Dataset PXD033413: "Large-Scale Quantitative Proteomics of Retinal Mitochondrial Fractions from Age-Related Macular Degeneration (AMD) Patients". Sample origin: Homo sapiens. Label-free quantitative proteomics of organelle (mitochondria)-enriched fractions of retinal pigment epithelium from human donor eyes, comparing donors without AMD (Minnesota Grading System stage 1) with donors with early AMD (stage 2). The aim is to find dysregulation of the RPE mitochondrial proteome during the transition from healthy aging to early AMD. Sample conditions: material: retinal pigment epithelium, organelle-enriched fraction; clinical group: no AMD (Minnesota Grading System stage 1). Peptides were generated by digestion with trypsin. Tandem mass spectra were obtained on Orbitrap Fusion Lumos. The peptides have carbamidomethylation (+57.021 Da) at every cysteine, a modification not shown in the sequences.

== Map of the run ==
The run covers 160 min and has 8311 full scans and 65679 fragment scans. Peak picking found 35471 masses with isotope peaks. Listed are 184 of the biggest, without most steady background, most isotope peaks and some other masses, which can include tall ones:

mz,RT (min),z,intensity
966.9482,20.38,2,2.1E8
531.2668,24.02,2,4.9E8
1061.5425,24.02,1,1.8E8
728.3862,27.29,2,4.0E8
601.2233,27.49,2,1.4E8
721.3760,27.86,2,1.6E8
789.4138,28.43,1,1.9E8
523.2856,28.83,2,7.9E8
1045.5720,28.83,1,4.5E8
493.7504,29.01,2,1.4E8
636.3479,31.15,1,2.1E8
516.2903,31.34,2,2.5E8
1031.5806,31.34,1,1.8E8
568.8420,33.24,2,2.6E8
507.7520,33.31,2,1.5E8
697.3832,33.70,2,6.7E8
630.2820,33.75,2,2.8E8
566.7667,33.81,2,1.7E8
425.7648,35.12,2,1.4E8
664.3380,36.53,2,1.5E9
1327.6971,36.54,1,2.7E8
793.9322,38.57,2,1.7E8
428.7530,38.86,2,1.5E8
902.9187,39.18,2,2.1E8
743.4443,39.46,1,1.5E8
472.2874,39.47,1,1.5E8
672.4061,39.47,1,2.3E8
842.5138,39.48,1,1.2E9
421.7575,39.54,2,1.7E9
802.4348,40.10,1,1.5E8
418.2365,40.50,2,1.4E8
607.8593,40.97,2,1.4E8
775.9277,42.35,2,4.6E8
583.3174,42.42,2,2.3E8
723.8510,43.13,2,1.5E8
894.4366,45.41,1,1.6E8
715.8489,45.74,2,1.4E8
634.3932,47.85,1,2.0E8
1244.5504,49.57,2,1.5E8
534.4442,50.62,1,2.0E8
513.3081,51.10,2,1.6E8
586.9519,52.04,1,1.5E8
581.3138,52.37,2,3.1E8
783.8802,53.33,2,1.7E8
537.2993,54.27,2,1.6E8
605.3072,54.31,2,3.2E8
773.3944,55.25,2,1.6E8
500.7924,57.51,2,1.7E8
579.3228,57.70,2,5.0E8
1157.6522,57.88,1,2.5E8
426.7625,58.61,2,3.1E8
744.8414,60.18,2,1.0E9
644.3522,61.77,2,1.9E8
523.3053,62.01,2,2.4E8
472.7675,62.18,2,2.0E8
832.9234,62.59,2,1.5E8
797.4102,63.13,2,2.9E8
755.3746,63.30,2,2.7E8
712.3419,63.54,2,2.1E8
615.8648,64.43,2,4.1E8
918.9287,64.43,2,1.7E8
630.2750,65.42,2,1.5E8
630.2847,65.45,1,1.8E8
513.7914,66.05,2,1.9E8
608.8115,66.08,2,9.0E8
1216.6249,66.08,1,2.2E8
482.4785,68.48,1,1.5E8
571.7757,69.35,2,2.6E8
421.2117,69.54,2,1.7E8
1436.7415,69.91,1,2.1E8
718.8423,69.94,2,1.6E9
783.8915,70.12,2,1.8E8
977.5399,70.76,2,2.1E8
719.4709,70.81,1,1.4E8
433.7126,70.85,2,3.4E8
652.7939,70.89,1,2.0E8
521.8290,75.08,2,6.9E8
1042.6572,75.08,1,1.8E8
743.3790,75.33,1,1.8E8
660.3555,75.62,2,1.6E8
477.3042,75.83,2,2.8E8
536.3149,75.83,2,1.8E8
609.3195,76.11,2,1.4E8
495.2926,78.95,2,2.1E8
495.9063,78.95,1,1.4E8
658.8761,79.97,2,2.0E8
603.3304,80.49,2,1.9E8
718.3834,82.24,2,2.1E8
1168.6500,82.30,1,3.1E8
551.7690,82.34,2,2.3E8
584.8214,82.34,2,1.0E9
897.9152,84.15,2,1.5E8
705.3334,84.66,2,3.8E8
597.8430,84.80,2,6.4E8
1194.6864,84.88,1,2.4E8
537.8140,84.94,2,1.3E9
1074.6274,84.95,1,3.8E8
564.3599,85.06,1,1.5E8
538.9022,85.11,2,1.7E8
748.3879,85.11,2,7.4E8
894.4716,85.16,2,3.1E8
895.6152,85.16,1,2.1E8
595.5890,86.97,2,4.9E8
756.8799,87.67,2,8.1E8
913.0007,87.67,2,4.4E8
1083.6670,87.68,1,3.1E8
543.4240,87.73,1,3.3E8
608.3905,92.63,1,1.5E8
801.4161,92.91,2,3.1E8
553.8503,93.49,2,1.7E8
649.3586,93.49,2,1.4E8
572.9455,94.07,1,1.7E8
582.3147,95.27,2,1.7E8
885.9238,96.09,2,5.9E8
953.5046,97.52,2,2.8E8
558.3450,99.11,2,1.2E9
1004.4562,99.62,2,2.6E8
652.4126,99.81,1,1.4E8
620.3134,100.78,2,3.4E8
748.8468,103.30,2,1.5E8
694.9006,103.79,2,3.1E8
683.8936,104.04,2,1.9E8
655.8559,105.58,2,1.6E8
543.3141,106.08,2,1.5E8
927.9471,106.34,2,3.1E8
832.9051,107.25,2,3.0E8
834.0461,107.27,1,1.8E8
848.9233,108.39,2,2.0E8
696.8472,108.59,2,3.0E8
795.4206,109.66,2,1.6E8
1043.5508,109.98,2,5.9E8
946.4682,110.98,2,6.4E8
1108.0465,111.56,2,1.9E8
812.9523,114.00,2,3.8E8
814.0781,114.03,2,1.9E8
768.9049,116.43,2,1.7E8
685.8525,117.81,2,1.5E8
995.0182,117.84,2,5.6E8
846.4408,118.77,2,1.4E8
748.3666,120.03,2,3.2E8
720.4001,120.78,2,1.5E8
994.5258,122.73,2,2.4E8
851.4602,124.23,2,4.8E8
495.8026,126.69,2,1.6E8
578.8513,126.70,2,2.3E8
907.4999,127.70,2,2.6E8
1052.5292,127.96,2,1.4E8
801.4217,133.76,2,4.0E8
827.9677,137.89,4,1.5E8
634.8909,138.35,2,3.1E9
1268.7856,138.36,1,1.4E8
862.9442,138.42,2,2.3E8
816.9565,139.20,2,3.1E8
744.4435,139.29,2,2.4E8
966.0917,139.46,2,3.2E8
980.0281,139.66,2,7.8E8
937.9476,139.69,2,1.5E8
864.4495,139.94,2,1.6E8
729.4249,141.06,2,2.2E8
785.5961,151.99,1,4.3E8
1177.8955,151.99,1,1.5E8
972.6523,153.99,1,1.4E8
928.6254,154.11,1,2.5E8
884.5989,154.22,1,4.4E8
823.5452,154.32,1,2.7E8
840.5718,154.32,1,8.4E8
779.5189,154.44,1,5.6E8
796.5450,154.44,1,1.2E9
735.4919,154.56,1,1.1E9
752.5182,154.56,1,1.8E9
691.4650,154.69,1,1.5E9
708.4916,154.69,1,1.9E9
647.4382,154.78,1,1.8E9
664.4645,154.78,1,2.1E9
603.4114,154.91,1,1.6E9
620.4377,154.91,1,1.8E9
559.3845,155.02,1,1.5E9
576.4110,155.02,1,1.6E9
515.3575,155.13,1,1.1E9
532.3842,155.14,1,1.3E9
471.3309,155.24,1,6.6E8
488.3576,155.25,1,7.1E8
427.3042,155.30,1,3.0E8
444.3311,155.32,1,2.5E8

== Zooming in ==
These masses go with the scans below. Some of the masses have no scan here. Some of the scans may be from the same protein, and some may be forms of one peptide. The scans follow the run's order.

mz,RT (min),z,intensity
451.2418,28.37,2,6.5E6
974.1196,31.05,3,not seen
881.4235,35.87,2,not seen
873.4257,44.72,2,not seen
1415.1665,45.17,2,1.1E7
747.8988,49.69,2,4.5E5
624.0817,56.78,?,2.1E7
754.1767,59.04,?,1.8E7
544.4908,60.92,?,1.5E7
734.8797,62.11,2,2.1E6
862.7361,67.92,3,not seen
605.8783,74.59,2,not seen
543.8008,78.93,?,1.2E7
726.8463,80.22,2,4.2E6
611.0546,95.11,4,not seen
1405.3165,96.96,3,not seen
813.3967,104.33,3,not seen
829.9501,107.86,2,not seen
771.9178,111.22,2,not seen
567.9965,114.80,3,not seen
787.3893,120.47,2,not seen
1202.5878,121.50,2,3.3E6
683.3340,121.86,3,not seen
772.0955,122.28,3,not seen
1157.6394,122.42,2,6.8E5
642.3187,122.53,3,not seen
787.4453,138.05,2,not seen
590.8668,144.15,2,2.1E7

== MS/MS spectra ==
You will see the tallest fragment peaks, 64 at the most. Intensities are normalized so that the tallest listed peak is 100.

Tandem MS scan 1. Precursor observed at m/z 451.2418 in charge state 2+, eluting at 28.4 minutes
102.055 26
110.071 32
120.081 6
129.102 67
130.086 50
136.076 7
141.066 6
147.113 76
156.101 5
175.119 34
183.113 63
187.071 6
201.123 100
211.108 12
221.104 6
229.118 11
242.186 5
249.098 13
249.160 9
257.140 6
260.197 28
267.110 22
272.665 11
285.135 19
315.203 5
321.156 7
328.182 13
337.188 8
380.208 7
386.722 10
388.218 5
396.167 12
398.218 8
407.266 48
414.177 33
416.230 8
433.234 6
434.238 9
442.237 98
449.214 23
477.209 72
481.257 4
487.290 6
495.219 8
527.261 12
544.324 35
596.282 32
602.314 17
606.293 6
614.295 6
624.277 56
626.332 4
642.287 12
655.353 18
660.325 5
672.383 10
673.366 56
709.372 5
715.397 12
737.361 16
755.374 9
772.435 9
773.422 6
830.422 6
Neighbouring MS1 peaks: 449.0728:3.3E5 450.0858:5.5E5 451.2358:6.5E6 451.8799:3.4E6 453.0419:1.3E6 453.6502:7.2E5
Hits:
- EVEHFLK (99%)
Assignments:
  102.055 a1
  110.071 H immonium
  120.081 F immonium
  129.102 y1-H2O
  130.086 y1-NH3
  147.113 y1
  201.123 a2
  211.108 b2-H2O
  229.118 b2
  242.186 y2-H2O
  249.098 internal EH-H2O
  257.140 internal HF-CO
  260.197 y2
  267.110 internal EH
  272.665 y4++
  285.135 internal HF
  328.182 y5-H2O++
  337.188 y5++
  386.722 y6++
  396.167 internal EHF-H2O
  398.218 internal HFL
  407.266 y3
  414.177 internal EHF
  442.237 prec-H2O++
  477.209 b4-H2O
  495.219 b4
  527.261 internal EHFL
  544.324 y4
  614.295 a5
  624.277 b5-H2O
  642.287 b5
  655.353 y5-H2O
  673.366 y5
  737.361 b6-H2O
  755.374 b6
  772.435 y6

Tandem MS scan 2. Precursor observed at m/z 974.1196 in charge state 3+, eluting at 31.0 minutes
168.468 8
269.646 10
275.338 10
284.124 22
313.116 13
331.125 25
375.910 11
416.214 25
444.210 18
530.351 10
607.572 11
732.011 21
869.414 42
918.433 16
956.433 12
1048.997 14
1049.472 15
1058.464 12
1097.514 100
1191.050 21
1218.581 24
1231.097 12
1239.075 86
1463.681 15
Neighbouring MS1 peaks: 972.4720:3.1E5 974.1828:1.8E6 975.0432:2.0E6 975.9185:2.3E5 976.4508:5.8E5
Hits:
- GASDLPGEPPAEGAAHTASSAQADCTARPK (60%)
Assignments:
  284.124 internal PGE
  313.116 b4-H2O
  331.125 b4
  416.214 a5
  444.210 b5
  918.433 y8
  956.433 y19-NH3++
  1048.997 y21++
  1097.514 y22++
  1239.075 y25++
  1463.681 y14

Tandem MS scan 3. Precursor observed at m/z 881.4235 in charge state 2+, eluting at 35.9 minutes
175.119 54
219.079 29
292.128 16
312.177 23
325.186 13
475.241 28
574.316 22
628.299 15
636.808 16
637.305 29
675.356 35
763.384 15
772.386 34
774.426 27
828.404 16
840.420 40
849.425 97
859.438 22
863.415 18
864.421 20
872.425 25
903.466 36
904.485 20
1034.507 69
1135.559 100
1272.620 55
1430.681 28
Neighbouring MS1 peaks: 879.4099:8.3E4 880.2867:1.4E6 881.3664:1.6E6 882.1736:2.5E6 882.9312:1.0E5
Hits:
- AM(+15.99)LGTHTMEVTVYHR (99%)
Assignments:
  175.119 y1
  219.079 b2
  312.177 y2
  325.186 b4-CH4SO
  475.241 y3
  628.299 y10-NH3++
  636.808 y10++
  675.356 y5
  763.384 y13-H2O++
  772.386 y13++
  774.426 y6
  849.425 prec-CH4SO++
  872.425 prec-H2O++
  903.466 y7
  1034.507 y8
  1135.559 y9
  1272.620 y10
  1430.681 y12

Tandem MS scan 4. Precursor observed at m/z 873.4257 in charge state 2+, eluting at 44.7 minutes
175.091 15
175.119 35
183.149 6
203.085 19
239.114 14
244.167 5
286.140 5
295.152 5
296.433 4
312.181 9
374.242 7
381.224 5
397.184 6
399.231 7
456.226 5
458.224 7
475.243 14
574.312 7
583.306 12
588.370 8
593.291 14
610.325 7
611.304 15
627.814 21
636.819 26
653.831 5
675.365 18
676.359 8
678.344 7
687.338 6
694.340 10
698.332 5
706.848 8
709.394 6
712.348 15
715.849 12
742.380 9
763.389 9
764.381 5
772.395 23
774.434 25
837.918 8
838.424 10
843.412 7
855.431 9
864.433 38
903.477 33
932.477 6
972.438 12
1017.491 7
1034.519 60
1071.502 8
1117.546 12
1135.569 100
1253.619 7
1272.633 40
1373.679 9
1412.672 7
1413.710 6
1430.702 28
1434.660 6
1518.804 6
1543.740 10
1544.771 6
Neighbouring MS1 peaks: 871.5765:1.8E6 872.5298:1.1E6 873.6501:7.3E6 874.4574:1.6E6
Relative to scan 3, this peptide measures about 16.00 Da lighter. The peaks in common include that scan's y6, y7, y8, y9, y10, y10++, y12 and y13++. Moved by the same mass: scan 3's b2 to 203.085.
Hits:
- AMLGTHTMEVTVYHR (99%)
Assignments:
  175.091 a2
  175.119 y1
  203.085 b2
  239.114 internal TH
  295.152 y2-NH3
  312.181 y2
  397.184 internal GTHT
  456.226 b5-H2O
  458.224 y3-NH3
  475.243 y3
  574.312 y4
  583.306 a6
  593.291 b6-H2O
  611.304 b6
  627.814 y10-H2O++
  636.819 y10++
  675.365 y5
  678.344 y11-H2O++
  687.338 y11++
  694.340 b7-H2O
  706.848 y12-H2O++
  712.348 b7
  715.849 y12++
  763.389 y13-H2O++
  772.395 y13++
  774.434 y6
  837.918 y14++
  838.424 y14++ M+1
  864.433 prec-H2O++
  903.477 y7
  972.438 b9
  1017.491 y8-NH3
  1034.519 y8
  1071.502 b10
  1117.546 y9-H2O
  1135.569 y9
  1253.619 b12-H2O
  1272.633 y10
  1373.679 y11
  1412.672 y12-H2O
  1430.702 y12

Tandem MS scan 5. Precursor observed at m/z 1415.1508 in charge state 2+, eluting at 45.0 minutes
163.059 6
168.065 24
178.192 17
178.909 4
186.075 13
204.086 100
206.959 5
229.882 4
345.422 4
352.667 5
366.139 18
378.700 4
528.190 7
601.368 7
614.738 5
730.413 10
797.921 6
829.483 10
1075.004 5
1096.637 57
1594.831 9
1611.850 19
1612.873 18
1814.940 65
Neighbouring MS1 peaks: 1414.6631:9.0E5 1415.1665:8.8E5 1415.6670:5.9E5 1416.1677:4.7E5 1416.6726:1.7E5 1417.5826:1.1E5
Hits:
- AN(+1216.42)TTQPGIVEGGQVLK picked at isotope +1 (90%)
Assignments:
  168.065 HexNAc-2H2O
  186.075 HexNAc-H2O
  204.086 HexNAc
  366.139 HexHexNAc
  528.190 Hex2HexNAc
  601.368 y6
  730.413 y7
  829.483 y8
  1096.637 y11
  1611.850 Y0
  1814.940 Y1

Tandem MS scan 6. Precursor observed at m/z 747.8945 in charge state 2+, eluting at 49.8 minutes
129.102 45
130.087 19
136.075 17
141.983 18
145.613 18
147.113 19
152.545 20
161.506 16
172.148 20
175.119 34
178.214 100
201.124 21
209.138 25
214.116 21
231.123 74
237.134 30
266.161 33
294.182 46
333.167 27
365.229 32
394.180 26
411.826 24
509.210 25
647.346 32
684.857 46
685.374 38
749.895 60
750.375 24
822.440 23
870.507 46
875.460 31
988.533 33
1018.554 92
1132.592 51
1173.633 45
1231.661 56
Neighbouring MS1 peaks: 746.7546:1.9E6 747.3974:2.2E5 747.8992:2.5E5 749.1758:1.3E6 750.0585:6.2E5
Hits: no peptide assigned

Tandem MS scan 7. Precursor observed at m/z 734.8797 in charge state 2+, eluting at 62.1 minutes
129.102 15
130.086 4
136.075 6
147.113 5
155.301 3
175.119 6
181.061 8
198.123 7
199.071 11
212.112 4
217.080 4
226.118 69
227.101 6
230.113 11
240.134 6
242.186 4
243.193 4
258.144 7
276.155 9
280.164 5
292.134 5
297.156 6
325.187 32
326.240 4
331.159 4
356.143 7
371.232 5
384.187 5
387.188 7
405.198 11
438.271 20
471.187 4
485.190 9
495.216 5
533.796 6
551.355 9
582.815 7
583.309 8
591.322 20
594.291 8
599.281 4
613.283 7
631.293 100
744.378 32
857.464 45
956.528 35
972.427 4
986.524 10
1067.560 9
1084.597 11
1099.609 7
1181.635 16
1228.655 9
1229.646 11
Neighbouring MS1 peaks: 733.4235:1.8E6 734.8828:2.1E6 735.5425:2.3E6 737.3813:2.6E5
Hits:
- ESAPQVLLPEEEK (99%)
Assignments:
  129.102 y1-H2O
  130.086 y1-NH3
  147.113 y1
  198.123 internal PQ-CO
  199.071 b2-H2O
  217.080 b2
  226.118 internal PQ
  227.101 internal PE
  258.144 y2-H2O
  276.155 y2
  297.156 internal APQ
  325.187 internal PQV
  356.143 internal PEE
  384.187 internal SAPQ
  387.188 y3-H2O
  405.198 y3
  438.271 internal PQVL
  485.190 internal PEEE
  495.216 b5-H2O
  533.796 y9-H2O++
  551.355 internal PQVLL
  582.815 y10-NH3++
  591.322 y10++
  594.291 b6-H2O
  613.283 y5-H2O
  631.293 y5
  744.378 y6
  857.464 y7
  956.528 y8
  1067.560 y9-NH3
  1084.597 y9
  1181.635 y10

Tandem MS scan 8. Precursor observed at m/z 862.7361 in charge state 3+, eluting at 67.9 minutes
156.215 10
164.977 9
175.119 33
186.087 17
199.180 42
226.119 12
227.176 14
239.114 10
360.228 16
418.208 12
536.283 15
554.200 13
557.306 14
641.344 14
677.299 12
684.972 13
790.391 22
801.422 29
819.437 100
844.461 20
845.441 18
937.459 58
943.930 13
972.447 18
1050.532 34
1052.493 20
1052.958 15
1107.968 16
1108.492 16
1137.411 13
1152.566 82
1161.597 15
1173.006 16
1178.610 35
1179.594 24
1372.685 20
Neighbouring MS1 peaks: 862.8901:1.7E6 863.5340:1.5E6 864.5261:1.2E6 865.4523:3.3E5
Hits:
- LLQQCGPQCEGHQLFLCNVER (99%)
Assignments:
  175.119 y1
  199.180 a2
  227.176 b2
  677.299 y5
  790.391 y6
  937.459 y7
  943.930 y15++
  972.447 y16++
  1050.532 y8
  1107.968 y18-NH3++
  1178.610 y9
  1372.685 y11

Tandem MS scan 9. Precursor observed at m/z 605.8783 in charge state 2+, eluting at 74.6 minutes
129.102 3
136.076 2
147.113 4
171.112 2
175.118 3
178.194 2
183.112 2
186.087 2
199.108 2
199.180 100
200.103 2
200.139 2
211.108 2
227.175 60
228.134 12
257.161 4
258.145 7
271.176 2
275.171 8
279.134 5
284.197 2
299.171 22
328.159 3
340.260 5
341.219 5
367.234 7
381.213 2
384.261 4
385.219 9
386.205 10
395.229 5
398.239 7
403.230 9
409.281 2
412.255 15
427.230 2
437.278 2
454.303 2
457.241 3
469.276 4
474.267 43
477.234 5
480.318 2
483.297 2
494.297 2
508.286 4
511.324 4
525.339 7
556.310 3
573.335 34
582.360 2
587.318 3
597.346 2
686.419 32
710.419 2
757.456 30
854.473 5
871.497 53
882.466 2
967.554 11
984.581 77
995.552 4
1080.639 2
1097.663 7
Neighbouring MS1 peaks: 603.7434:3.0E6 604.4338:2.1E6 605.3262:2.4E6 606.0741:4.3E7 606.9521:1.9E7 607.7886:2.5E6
Hits:
- IILNALVAQQK (99%)
Assignments:
  129.102 y1-H2O
  147.113 y1
  171.112 internal VA
  186.087 internal NA
  199.180 a2
  200.103 internal AQ
  200.139 internal LN-CO
  227.175 b2
  228.134 internal LN
  257.161 y2-H2O
  258.145 y2-NH3
  275.171 y2
  284.197 internal ALV
  299.171 internal LNA
  328.159 internal AQQ
  340.260 b3
  341.219 internal ILN
  385.219 y3-H2O
  386.205 y3-NH3
  398.239 internal NALV
  403.230 y3
  412.255 internal ILNA
  427.230 internal VAQQ
  437.278 b4-NH3
  454.303 b4
  457.241 y4-NH3
  474.267 y4
  525.339 b5
  556.310 y5-NH3
  573.335 y5
  686.419 y6
  757.456 y7
  854.473 y8-NH3
  871.497 y8
  967.554 y9-NH3
  984.581 y9
  1080.639 y10-NH3
  1097.663 y10

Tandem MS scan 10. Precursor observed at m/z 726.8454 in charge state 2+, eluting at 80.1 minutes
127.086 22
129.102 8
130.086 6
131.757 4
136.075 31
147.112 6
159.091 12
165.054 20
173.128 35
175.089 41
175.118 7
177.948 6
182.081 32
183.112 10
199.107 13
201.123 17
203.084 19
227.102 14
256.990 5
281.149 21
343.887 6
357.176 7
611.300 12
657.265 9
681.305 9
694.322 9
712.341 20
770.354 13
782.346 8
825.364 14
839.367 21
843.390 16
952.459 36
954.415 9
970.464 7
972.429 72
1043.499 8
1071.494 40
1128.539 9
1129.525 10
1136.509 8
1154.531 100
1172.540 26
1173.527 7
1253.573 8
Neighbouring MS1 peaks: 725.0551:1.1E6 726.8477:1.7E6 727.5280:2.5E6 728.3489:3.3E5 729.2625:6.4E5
Against scan 4, the neutral mass is about 293.16 Da lighter. Shared peaks include that scan's b2, b6, b7, b9 and b10. Moved by the same mass: scan 4's y3 to 182.081 (y1 here), y4 to 281.149 (y2 here).
Hits:
- AMLGTHTMEVTVY (99%)
Assignments:
  136.075 Y immonium
  173.128 internal VT-CO
  175.089 a2
  182.081 y1
  183.112 internal VT-H2O
  201.123 internal VT
  203.084 b2
  281.149 y2
  611.300 b6
  712.341 b7
  825.364 b8-H2O
  843.390 b8
  954.415 b9-H2O
  972.429 b9
  1043.499 a10
  1071.494 b10
  1154.531 b11-H2O
  1172.540 b11

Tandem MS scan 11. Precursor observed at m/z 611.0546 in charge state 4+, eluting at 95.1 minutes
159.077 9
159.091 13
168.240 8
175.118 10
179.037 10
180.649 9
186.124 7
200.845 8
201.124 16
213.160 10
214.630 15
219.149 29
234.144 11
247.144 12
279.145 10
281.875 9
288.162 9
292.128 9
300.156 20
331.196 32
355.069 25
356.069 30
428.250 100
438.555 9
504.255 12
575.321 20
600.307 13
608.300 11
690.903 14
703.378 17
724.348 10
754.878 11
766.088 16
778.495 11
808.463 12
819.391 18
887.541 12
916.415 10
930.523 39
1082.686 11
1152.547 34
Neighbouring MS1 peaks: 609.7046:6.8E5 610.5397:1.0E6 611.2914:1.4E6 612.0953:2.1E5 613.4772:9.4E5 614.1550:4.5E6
Hits:
- FVEKEDLLSHFYETGAFPPSK (90%)
Assignments:
  214.630 y4++
  219.149 a2
  234.144 y2
  247.144 b2
  288.162 y5++
  331.196 y3
  428.250 y4
  575.321 y5
  703.378 y7
  754.878 b12++
  819.391 b13++

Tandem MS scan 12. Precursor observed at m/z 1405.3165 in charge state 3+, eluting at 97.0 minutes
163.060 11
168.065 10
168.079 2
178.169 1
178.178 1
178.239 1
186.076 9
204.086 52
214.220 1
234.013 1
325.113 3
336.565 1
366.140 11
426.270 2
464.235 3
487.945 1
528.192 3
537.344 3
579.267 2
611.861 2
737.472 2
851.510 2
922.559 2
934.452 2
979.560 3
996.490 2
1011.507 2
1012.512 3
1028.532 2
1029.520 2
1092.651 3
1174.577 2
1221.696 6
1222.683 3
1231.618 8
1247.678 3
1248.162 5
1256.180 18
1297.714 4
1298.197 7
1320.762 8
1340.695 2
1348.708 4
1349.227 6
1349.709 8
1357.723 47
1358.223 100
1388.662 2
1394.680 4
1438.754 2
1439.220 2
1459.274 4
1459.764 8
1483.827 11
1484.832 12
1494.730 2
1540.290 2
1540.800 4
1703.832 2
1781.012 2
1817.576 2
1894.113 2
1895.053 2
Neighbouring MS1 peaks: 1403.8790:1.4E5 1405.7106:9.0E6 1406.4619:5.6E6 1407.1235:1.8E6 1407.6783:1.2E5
Hits:
- ARPVITVNAGLEVYPSILNQDN(+1702.58)K (90%)
Assignments:
  168.065 HexNAc-2H2O
  186.076 HexNAc-H2O
  204.086 HexNAc
  366.140 HexHexNAc
  528.192 Hex2HexNAc
  537.344 b5
  737.472 b7
  851.510 b8
  922.559 b9
  979.560 b10
  1011.507 y9-NH3
  1012.512 y9-NH3 M+1
  1028.532 y9
  1092.651 b11
  1174.577 y10-NH3
  1221.696 b12
  1256.180 Y0++
  1320.762 b13
  1357.723 Y1++
  1358.223 Y1++ M+1
  1459.274 Y2++
  1459.764 Y2++ M+1
  1483.827 b14
  1484.832 b14 M+1
  1540.290 Y3++
  1540.800 Y3++ M+1
  1781.012 b17
  1894.113 b18

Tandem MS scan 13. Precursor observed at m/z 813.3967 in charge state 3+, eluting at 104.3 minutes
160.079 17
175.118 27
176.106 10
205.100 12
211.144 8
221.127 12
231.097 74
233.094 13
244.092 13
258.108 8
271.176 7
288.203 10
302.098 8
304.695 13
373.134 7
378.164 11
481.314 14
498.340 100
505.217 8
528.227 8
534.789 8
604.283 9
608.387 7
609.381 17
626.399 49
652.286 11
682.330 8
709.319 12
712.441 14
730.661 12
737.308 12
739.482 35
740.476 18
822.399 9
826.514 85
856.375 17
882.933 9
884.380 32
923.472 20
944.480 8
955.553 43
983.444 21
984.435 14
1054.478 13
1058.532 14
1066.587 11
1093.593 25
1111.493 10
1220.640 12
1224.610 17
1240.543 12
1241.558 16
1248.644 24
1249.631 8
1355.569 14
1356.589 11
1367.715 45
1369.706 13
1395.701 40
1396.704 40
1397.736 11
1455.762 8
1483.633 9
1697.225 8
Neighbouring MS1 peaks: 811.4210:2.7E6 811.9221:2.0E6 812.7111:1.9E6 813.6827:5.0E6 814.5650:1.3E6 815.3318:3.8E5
Hits:
- MTFYGHFVAGEDQESIQPLLR (99%)
Assignments:
  175.118 y1
  205.100 a2
  211.144 internal PL
  233.094 b2
  244.092 internal DQ
  258.108 internal QE
  271.176 y2-NH3
  288.203 y2
  302.098 internal GED
  373.134 internal EDQ
  481.314 y4-NH3
  498.340 y4
  505.217 internal FYGH
  626.399 y5
  737.308 b6
  739.482 y6
  826.514 y7
  856.375 a7
  884.380 b7
  955.553 y8
  983.444 b8
  1054.478 b9
  1066.587 y9-NH3
  1111.493 b10
  1240.543 b11
  1355.569 b12
  1483.633 b13

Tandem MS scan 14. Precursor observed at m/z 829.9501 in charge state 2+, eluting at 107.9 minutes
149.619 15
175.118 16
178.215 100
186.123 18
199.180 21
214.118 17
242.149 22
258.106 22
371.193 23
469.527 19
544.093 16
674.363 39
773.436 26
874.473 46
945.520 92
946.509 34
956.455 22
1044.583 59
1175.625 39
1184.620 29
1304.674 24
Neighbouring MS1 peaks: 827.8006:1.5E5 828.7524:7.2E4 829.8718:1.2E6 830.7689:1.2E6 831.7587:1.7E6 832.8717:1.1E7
Hits:
- ILQEMVATVSPAMIR (99%)
Assignments:
  175.118 y1
  199.180 a2
  242.149 internal LQ
  258.106 internal QE
  371.193 internal LQE
  674.363 y6
  773.436 y7
  874.473 y8
  945.520 y9
  1044.583 y10
  1175.625 y11
  1304.674 y12

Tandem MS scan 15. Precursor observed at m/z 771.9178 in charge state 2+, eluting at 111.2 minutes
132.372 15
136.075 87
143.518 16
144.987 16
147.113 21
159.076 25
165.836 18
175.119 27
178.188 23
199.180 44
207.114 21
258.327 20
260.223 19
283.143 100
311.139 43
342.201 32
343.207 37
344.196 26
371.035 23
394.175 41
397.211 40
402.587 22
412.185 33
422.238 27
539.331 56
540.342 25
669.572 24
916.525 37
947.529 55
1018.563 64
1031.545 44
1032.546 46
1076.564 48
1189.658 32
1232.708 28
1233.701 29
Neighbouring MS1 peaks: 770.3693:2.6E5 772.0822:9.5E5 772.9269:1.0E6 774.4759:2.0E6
Hits:
- YFTLAGNQLLFQK (99%)
Assignments:
  136.075 Y immonium
  147.113 y1
  283.143 a2
  311.139 b2
  394.175 b3-H2O
  412.185 b3
  422.238 y3
  947.529 y8
  1018.563 y9
  1232.708 y11
  1233.701 y11 M+1

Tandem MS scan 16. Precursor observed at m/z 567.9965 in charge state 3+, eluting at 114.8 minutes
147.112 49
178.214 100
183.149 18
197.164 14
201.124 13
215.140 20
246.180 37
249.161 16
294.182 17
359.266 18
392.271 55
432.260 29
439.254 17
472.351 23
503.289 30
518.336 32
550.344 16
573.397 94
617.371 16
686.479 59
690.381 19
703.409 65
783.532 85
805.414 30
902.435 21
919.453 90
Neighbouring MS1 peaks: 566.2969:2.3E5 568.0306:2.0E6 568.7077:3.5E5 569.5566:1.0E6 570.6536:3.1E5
Hits:
- KIYIGDDNPLTLIVK (99%)
Assignments:
  147.112 y1
  215.140 internal LT
  246.180 y2
  359.266 y3
  392.271 y7++
  472.351 y4
  518.336 b4
  573.397 y5
  686.479 y6
  690.381 b6
  783.532 y7
  805.414 b7
  902.435 b8-NH3
  919.453 b8

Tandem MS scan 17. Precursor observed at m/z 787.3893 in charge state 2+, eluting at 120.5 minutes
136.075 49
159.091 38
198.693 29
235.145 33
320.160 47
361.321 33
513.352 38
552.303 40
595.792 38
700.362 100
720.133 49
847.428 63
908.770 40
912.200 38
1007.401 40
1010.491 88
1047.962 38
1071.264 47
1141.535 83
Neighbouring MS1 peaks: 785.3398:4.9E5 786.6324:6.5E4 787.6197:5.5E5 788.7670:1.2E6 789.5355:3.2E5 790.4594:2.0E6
Hits:
- VYGLMYFGPEELR (90%)
Assignments:
  136.075 Y immonium
  235.145 a2
  320.160 b3
  700.362 y6
  847.428 y7
  1010.491 y8
  1141.535 y9

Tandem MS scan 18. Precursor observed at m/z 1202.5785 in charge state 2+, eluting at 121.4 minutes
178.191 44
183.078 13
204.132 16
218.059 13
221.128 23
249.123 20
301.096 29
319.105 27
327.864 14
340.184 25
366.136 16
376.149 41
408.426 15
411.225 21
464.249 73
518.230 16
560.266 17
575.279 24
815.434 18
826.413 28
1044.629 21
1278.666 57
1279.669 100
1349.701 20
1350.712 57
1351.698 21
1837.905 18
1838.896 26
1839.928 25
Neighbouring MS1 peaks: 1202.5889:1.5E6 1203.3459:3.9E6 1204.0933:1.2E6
Hits:
- TFCGTPDYIAPEIIAYQPYGK (90%)
Assignments:
  204.132 y2
  221.128 a2
  249.123 b2
  301.096 internal CGT-H2O
  319.105 internal CGT
  340.184 internal PEI
  376.149 internal PDY
  464.249 y4
  560.266 internal PDYIA
  575.279 y5-NH3
  826.413 y7
  1278.666 y11
  1349.701 y12
  1837.905 y16
  1838.896 y16 M+1

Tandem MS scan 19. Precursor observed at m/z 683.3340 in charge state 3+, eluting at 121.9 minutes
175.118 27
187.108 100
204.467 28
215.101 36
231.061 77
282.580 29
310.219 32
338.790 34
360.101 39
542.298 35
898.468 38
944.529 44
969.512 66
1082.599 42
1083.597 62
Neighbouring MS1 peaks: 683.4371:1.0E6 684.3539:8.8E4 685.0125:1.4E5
Hits:
- DDEFSVSSVLASDVIHATR (90%)
Assignments:
  175.118 y1
  187.108 internal SV
  215.101 internal DV
  231.061 b2
  360.101 b3
  898.468 y8
  969.512 y9
  1082.599 y10

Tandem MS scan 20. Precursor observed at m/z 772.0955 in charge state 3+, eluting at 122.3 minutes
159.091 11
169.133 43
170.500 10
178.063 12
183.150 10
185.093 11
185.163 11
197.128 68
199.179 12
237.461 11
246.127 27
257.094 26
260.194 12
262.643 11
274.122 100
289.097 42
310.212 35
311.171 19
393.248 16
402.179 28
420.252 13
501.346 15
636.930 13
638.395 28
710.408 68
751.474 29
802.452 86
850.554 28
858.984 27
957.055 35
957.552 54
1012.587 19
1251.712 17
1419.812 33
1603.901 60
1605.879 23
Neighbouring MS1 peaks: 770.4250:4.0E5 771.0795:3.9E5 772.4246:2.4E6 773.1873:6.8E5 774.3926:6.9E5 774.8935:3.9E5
Hits:
- LCQPVLPSPACQLVLHQILK (99%)
Assignments:
  169.133 internal PV-CO
  185.093 internal PS
  197.128 internal PV
  246.127 a2
  260.194 y2
  274.122 b2
  289.097 internal CQ
  310.212 internal PVL
  402.179 b3
  501.346 y4
  638.395 y5
  710.408 y12++
  751.474 y6
  802.452 y14++
  850.554 y7
  858.984 y15++
  957.055 y17++
  957.552 y17++ M+1
  1012.587 y18-NH3++
  1251.712 y10
  1419.812 y12
  1603.901 y14

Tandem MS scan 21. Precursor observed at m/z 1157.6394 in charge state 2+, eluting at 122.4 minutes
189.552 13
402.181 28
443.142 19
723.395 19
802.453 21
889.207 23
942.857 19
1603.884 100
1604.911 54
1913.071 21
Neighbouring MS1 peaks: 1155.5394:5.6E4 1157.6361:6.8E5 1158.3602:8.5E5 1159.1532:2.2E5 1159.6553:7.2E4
The same neutral mass as scan 20, at another charge and at about the same time. Shared peaks include scan 20's b3, y14 and y14++.
Hits:
- LCQPVLPSPACQLVLHQILK (60%)
Assignments:
  402.181 b3
  802.453 y14++
  1603.884 y14
  1913.071 y17

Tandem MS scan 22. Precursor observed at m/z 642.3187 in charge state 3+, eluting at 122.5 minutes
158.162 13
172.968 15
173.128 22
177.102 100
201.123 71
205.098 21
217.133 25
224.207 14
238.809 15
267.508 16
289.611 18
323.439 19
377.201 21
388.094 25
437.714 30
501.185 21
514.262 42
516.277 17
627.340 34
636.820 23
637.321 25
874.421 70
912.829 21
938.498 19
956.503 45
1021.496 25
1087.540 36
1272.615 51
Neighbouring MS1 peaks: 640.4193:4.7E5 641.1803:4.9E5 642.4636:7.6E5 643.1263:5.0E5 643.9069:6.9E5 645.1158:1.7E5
Hits:
- GFFTSIGQMTDLIHTEK (90%)
Assignments:
  173.128 internal SI-CO
  177.102 a2
  201.123 internal SI
  205.098 b2
  377.201 y3
  514.262 y4
  627.340 y5
  636.820 y11++
  637.321 y11++ M+1
  938.498 y8-H2O
  956.503 y8
  1087.540 y9
  1272.615 y11

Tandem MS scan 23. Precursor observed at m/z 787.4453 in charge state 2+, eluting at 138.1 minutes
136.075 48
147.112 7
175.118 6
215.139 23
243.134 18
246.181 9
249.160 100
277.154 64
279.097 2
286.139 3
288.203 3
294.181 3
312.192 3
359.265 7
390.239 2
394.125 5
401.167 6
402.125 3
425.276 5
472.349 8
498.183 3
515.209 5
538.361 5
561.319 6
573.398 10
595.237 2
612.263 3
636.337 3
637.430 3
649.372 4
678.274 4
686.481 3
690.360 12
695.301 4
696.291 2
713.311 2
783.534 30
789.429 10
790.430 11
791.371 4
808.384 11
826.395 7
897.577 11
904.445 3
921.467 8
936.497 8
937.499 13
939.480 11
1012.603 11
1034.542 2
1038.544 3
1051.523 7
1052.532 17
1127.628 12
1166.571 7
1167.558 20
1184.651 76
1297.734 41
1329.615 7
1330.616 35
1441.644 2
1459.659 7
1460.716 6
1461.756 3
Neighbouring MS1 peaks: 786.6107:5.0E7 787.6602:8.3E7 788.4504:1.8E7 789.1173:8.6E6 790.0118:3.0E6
Relative to scan 16, this peptide measures about 128.09 Da lighter. The peaks in common include scan 16's y1, y2, y3, y4, y5, y6 and y7. Shifted by that mass: that scan's b4 to 390.239 (b3 here).
Hits:
- IYIGDDNPLTLIVK (99%)
Assignments:
  136.075 Y immonium
  147.112 y1
  215.139 internal LT
  246.181 y2
  249.160 a2
  277.154 b2
  286.139 internal IGD
  294.181 internal PLT-H2O
  312.192 internal PLT
  359.265 y3
  390.239 b3
  401.167 internal IGDD
  402.125 internal GDDN
  425.276 internal PLTL
  472.349 y4
  538.361 internal PLTLI
  573.398 y5
  637.430 internal PLTLIV
  649.372 y12++
  686.481 y6
  783.534 y7
  897.577 y8
  1012.603 y9
  1127.628 y10
  1184.651 y11
  1297.734 y12

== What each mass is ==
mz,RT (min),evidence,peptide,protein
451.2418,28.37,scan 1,EVEHFLK,SLC16A3 (or a close relative)
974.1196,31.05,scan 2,GASDLPGEPPAEGAAHTASSAQADCTARPK (uncertain),"CRYBG1, if the peptide is right"
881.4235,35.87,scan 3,AM(+15.99)LGTHTMEVTVYHR,PMEL
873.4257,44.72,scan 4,AMLGTHTMEVTVYHR,PMEL
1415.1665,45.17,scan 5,AN(+1216.42)TTQPGIVEGGQVLK picked at isotope +1,ITGAV
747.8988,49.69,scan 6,unlabelled,-
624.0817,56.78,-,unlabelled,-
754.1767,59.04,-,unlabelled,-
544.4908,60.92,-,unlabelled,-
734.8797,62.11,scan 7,ESAPQVLLPEEEK,ARHGEF7 (or a close relative)
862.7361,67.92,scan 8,LLQQCGPQCEGHQLFLCNVER,PGAP4
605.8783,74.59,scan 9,IILNALVAQQK,LPGAT1
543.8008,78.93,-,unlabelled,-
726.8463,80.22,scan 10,AMLGTHTMEVTVY,PMEL
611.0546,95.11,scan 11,FVEKEDLLSHFYETGAFPPSK,LPGAT1
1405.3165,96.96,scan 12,ARPVITVNAGLEVYPSILNQDN(+1702.58)K,ITGAV
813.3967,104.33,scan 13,MTFYGHFVAGEDQESIQPLLR,PRODH
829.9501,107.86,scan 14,ILQEMVATVSPAMIR,GPAM
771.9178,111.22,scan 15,YFTLAGNQLLFQK,VEPH1
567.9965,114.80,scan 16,KIYIGDDNPLTLIVK,ITGAV
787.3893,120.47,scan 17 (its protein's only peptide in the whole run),VYGLMYFGPEELR,FZD1 (rests on one peptide)
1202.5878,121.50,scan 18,TFCGTPDYIAPEIIAYQPYGK,PRKCB (or a close relative)
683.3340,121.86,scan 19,DDEFSVSSVLASDVIHATR,CDC42BPB
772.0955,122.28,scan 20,LCQPVLPSPACQLVLHQILK,PMEL
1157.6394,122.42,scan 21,LCQPVLPSPACQLVLHQILK (uncertain),"PMEL, if the peptide is right"
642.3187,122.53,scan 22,GFFTSIGQMTDLIHTEK,P4HA1
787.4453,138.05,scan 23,IYIGDDNPLTLIVK,ITGAV
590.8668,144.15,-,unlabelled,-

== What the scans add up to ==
- Scans 3, 4, 10 and 20: 3 peptides of Melanocyte protein PMEL (PMEL, P40967). These scans cover residues 177-191 and 540-559 of its 661 residues. Scan 21 may belong here too.
- Scans 5, 12, 16 and 23: 4 peptides of Integrin alpha-V (ITGAV, P06756). These scans cover residues 73-88, 467-489 and 646-660 of its 1048 residues.
- Scans 9 and 11: 2 peptides of Acyl-CoA:lysophosphatidylglycerol acyltransferase 1 (LPGAT1, Q92604). These scans cover residues 220-230 and 307-327 of its 370 residues.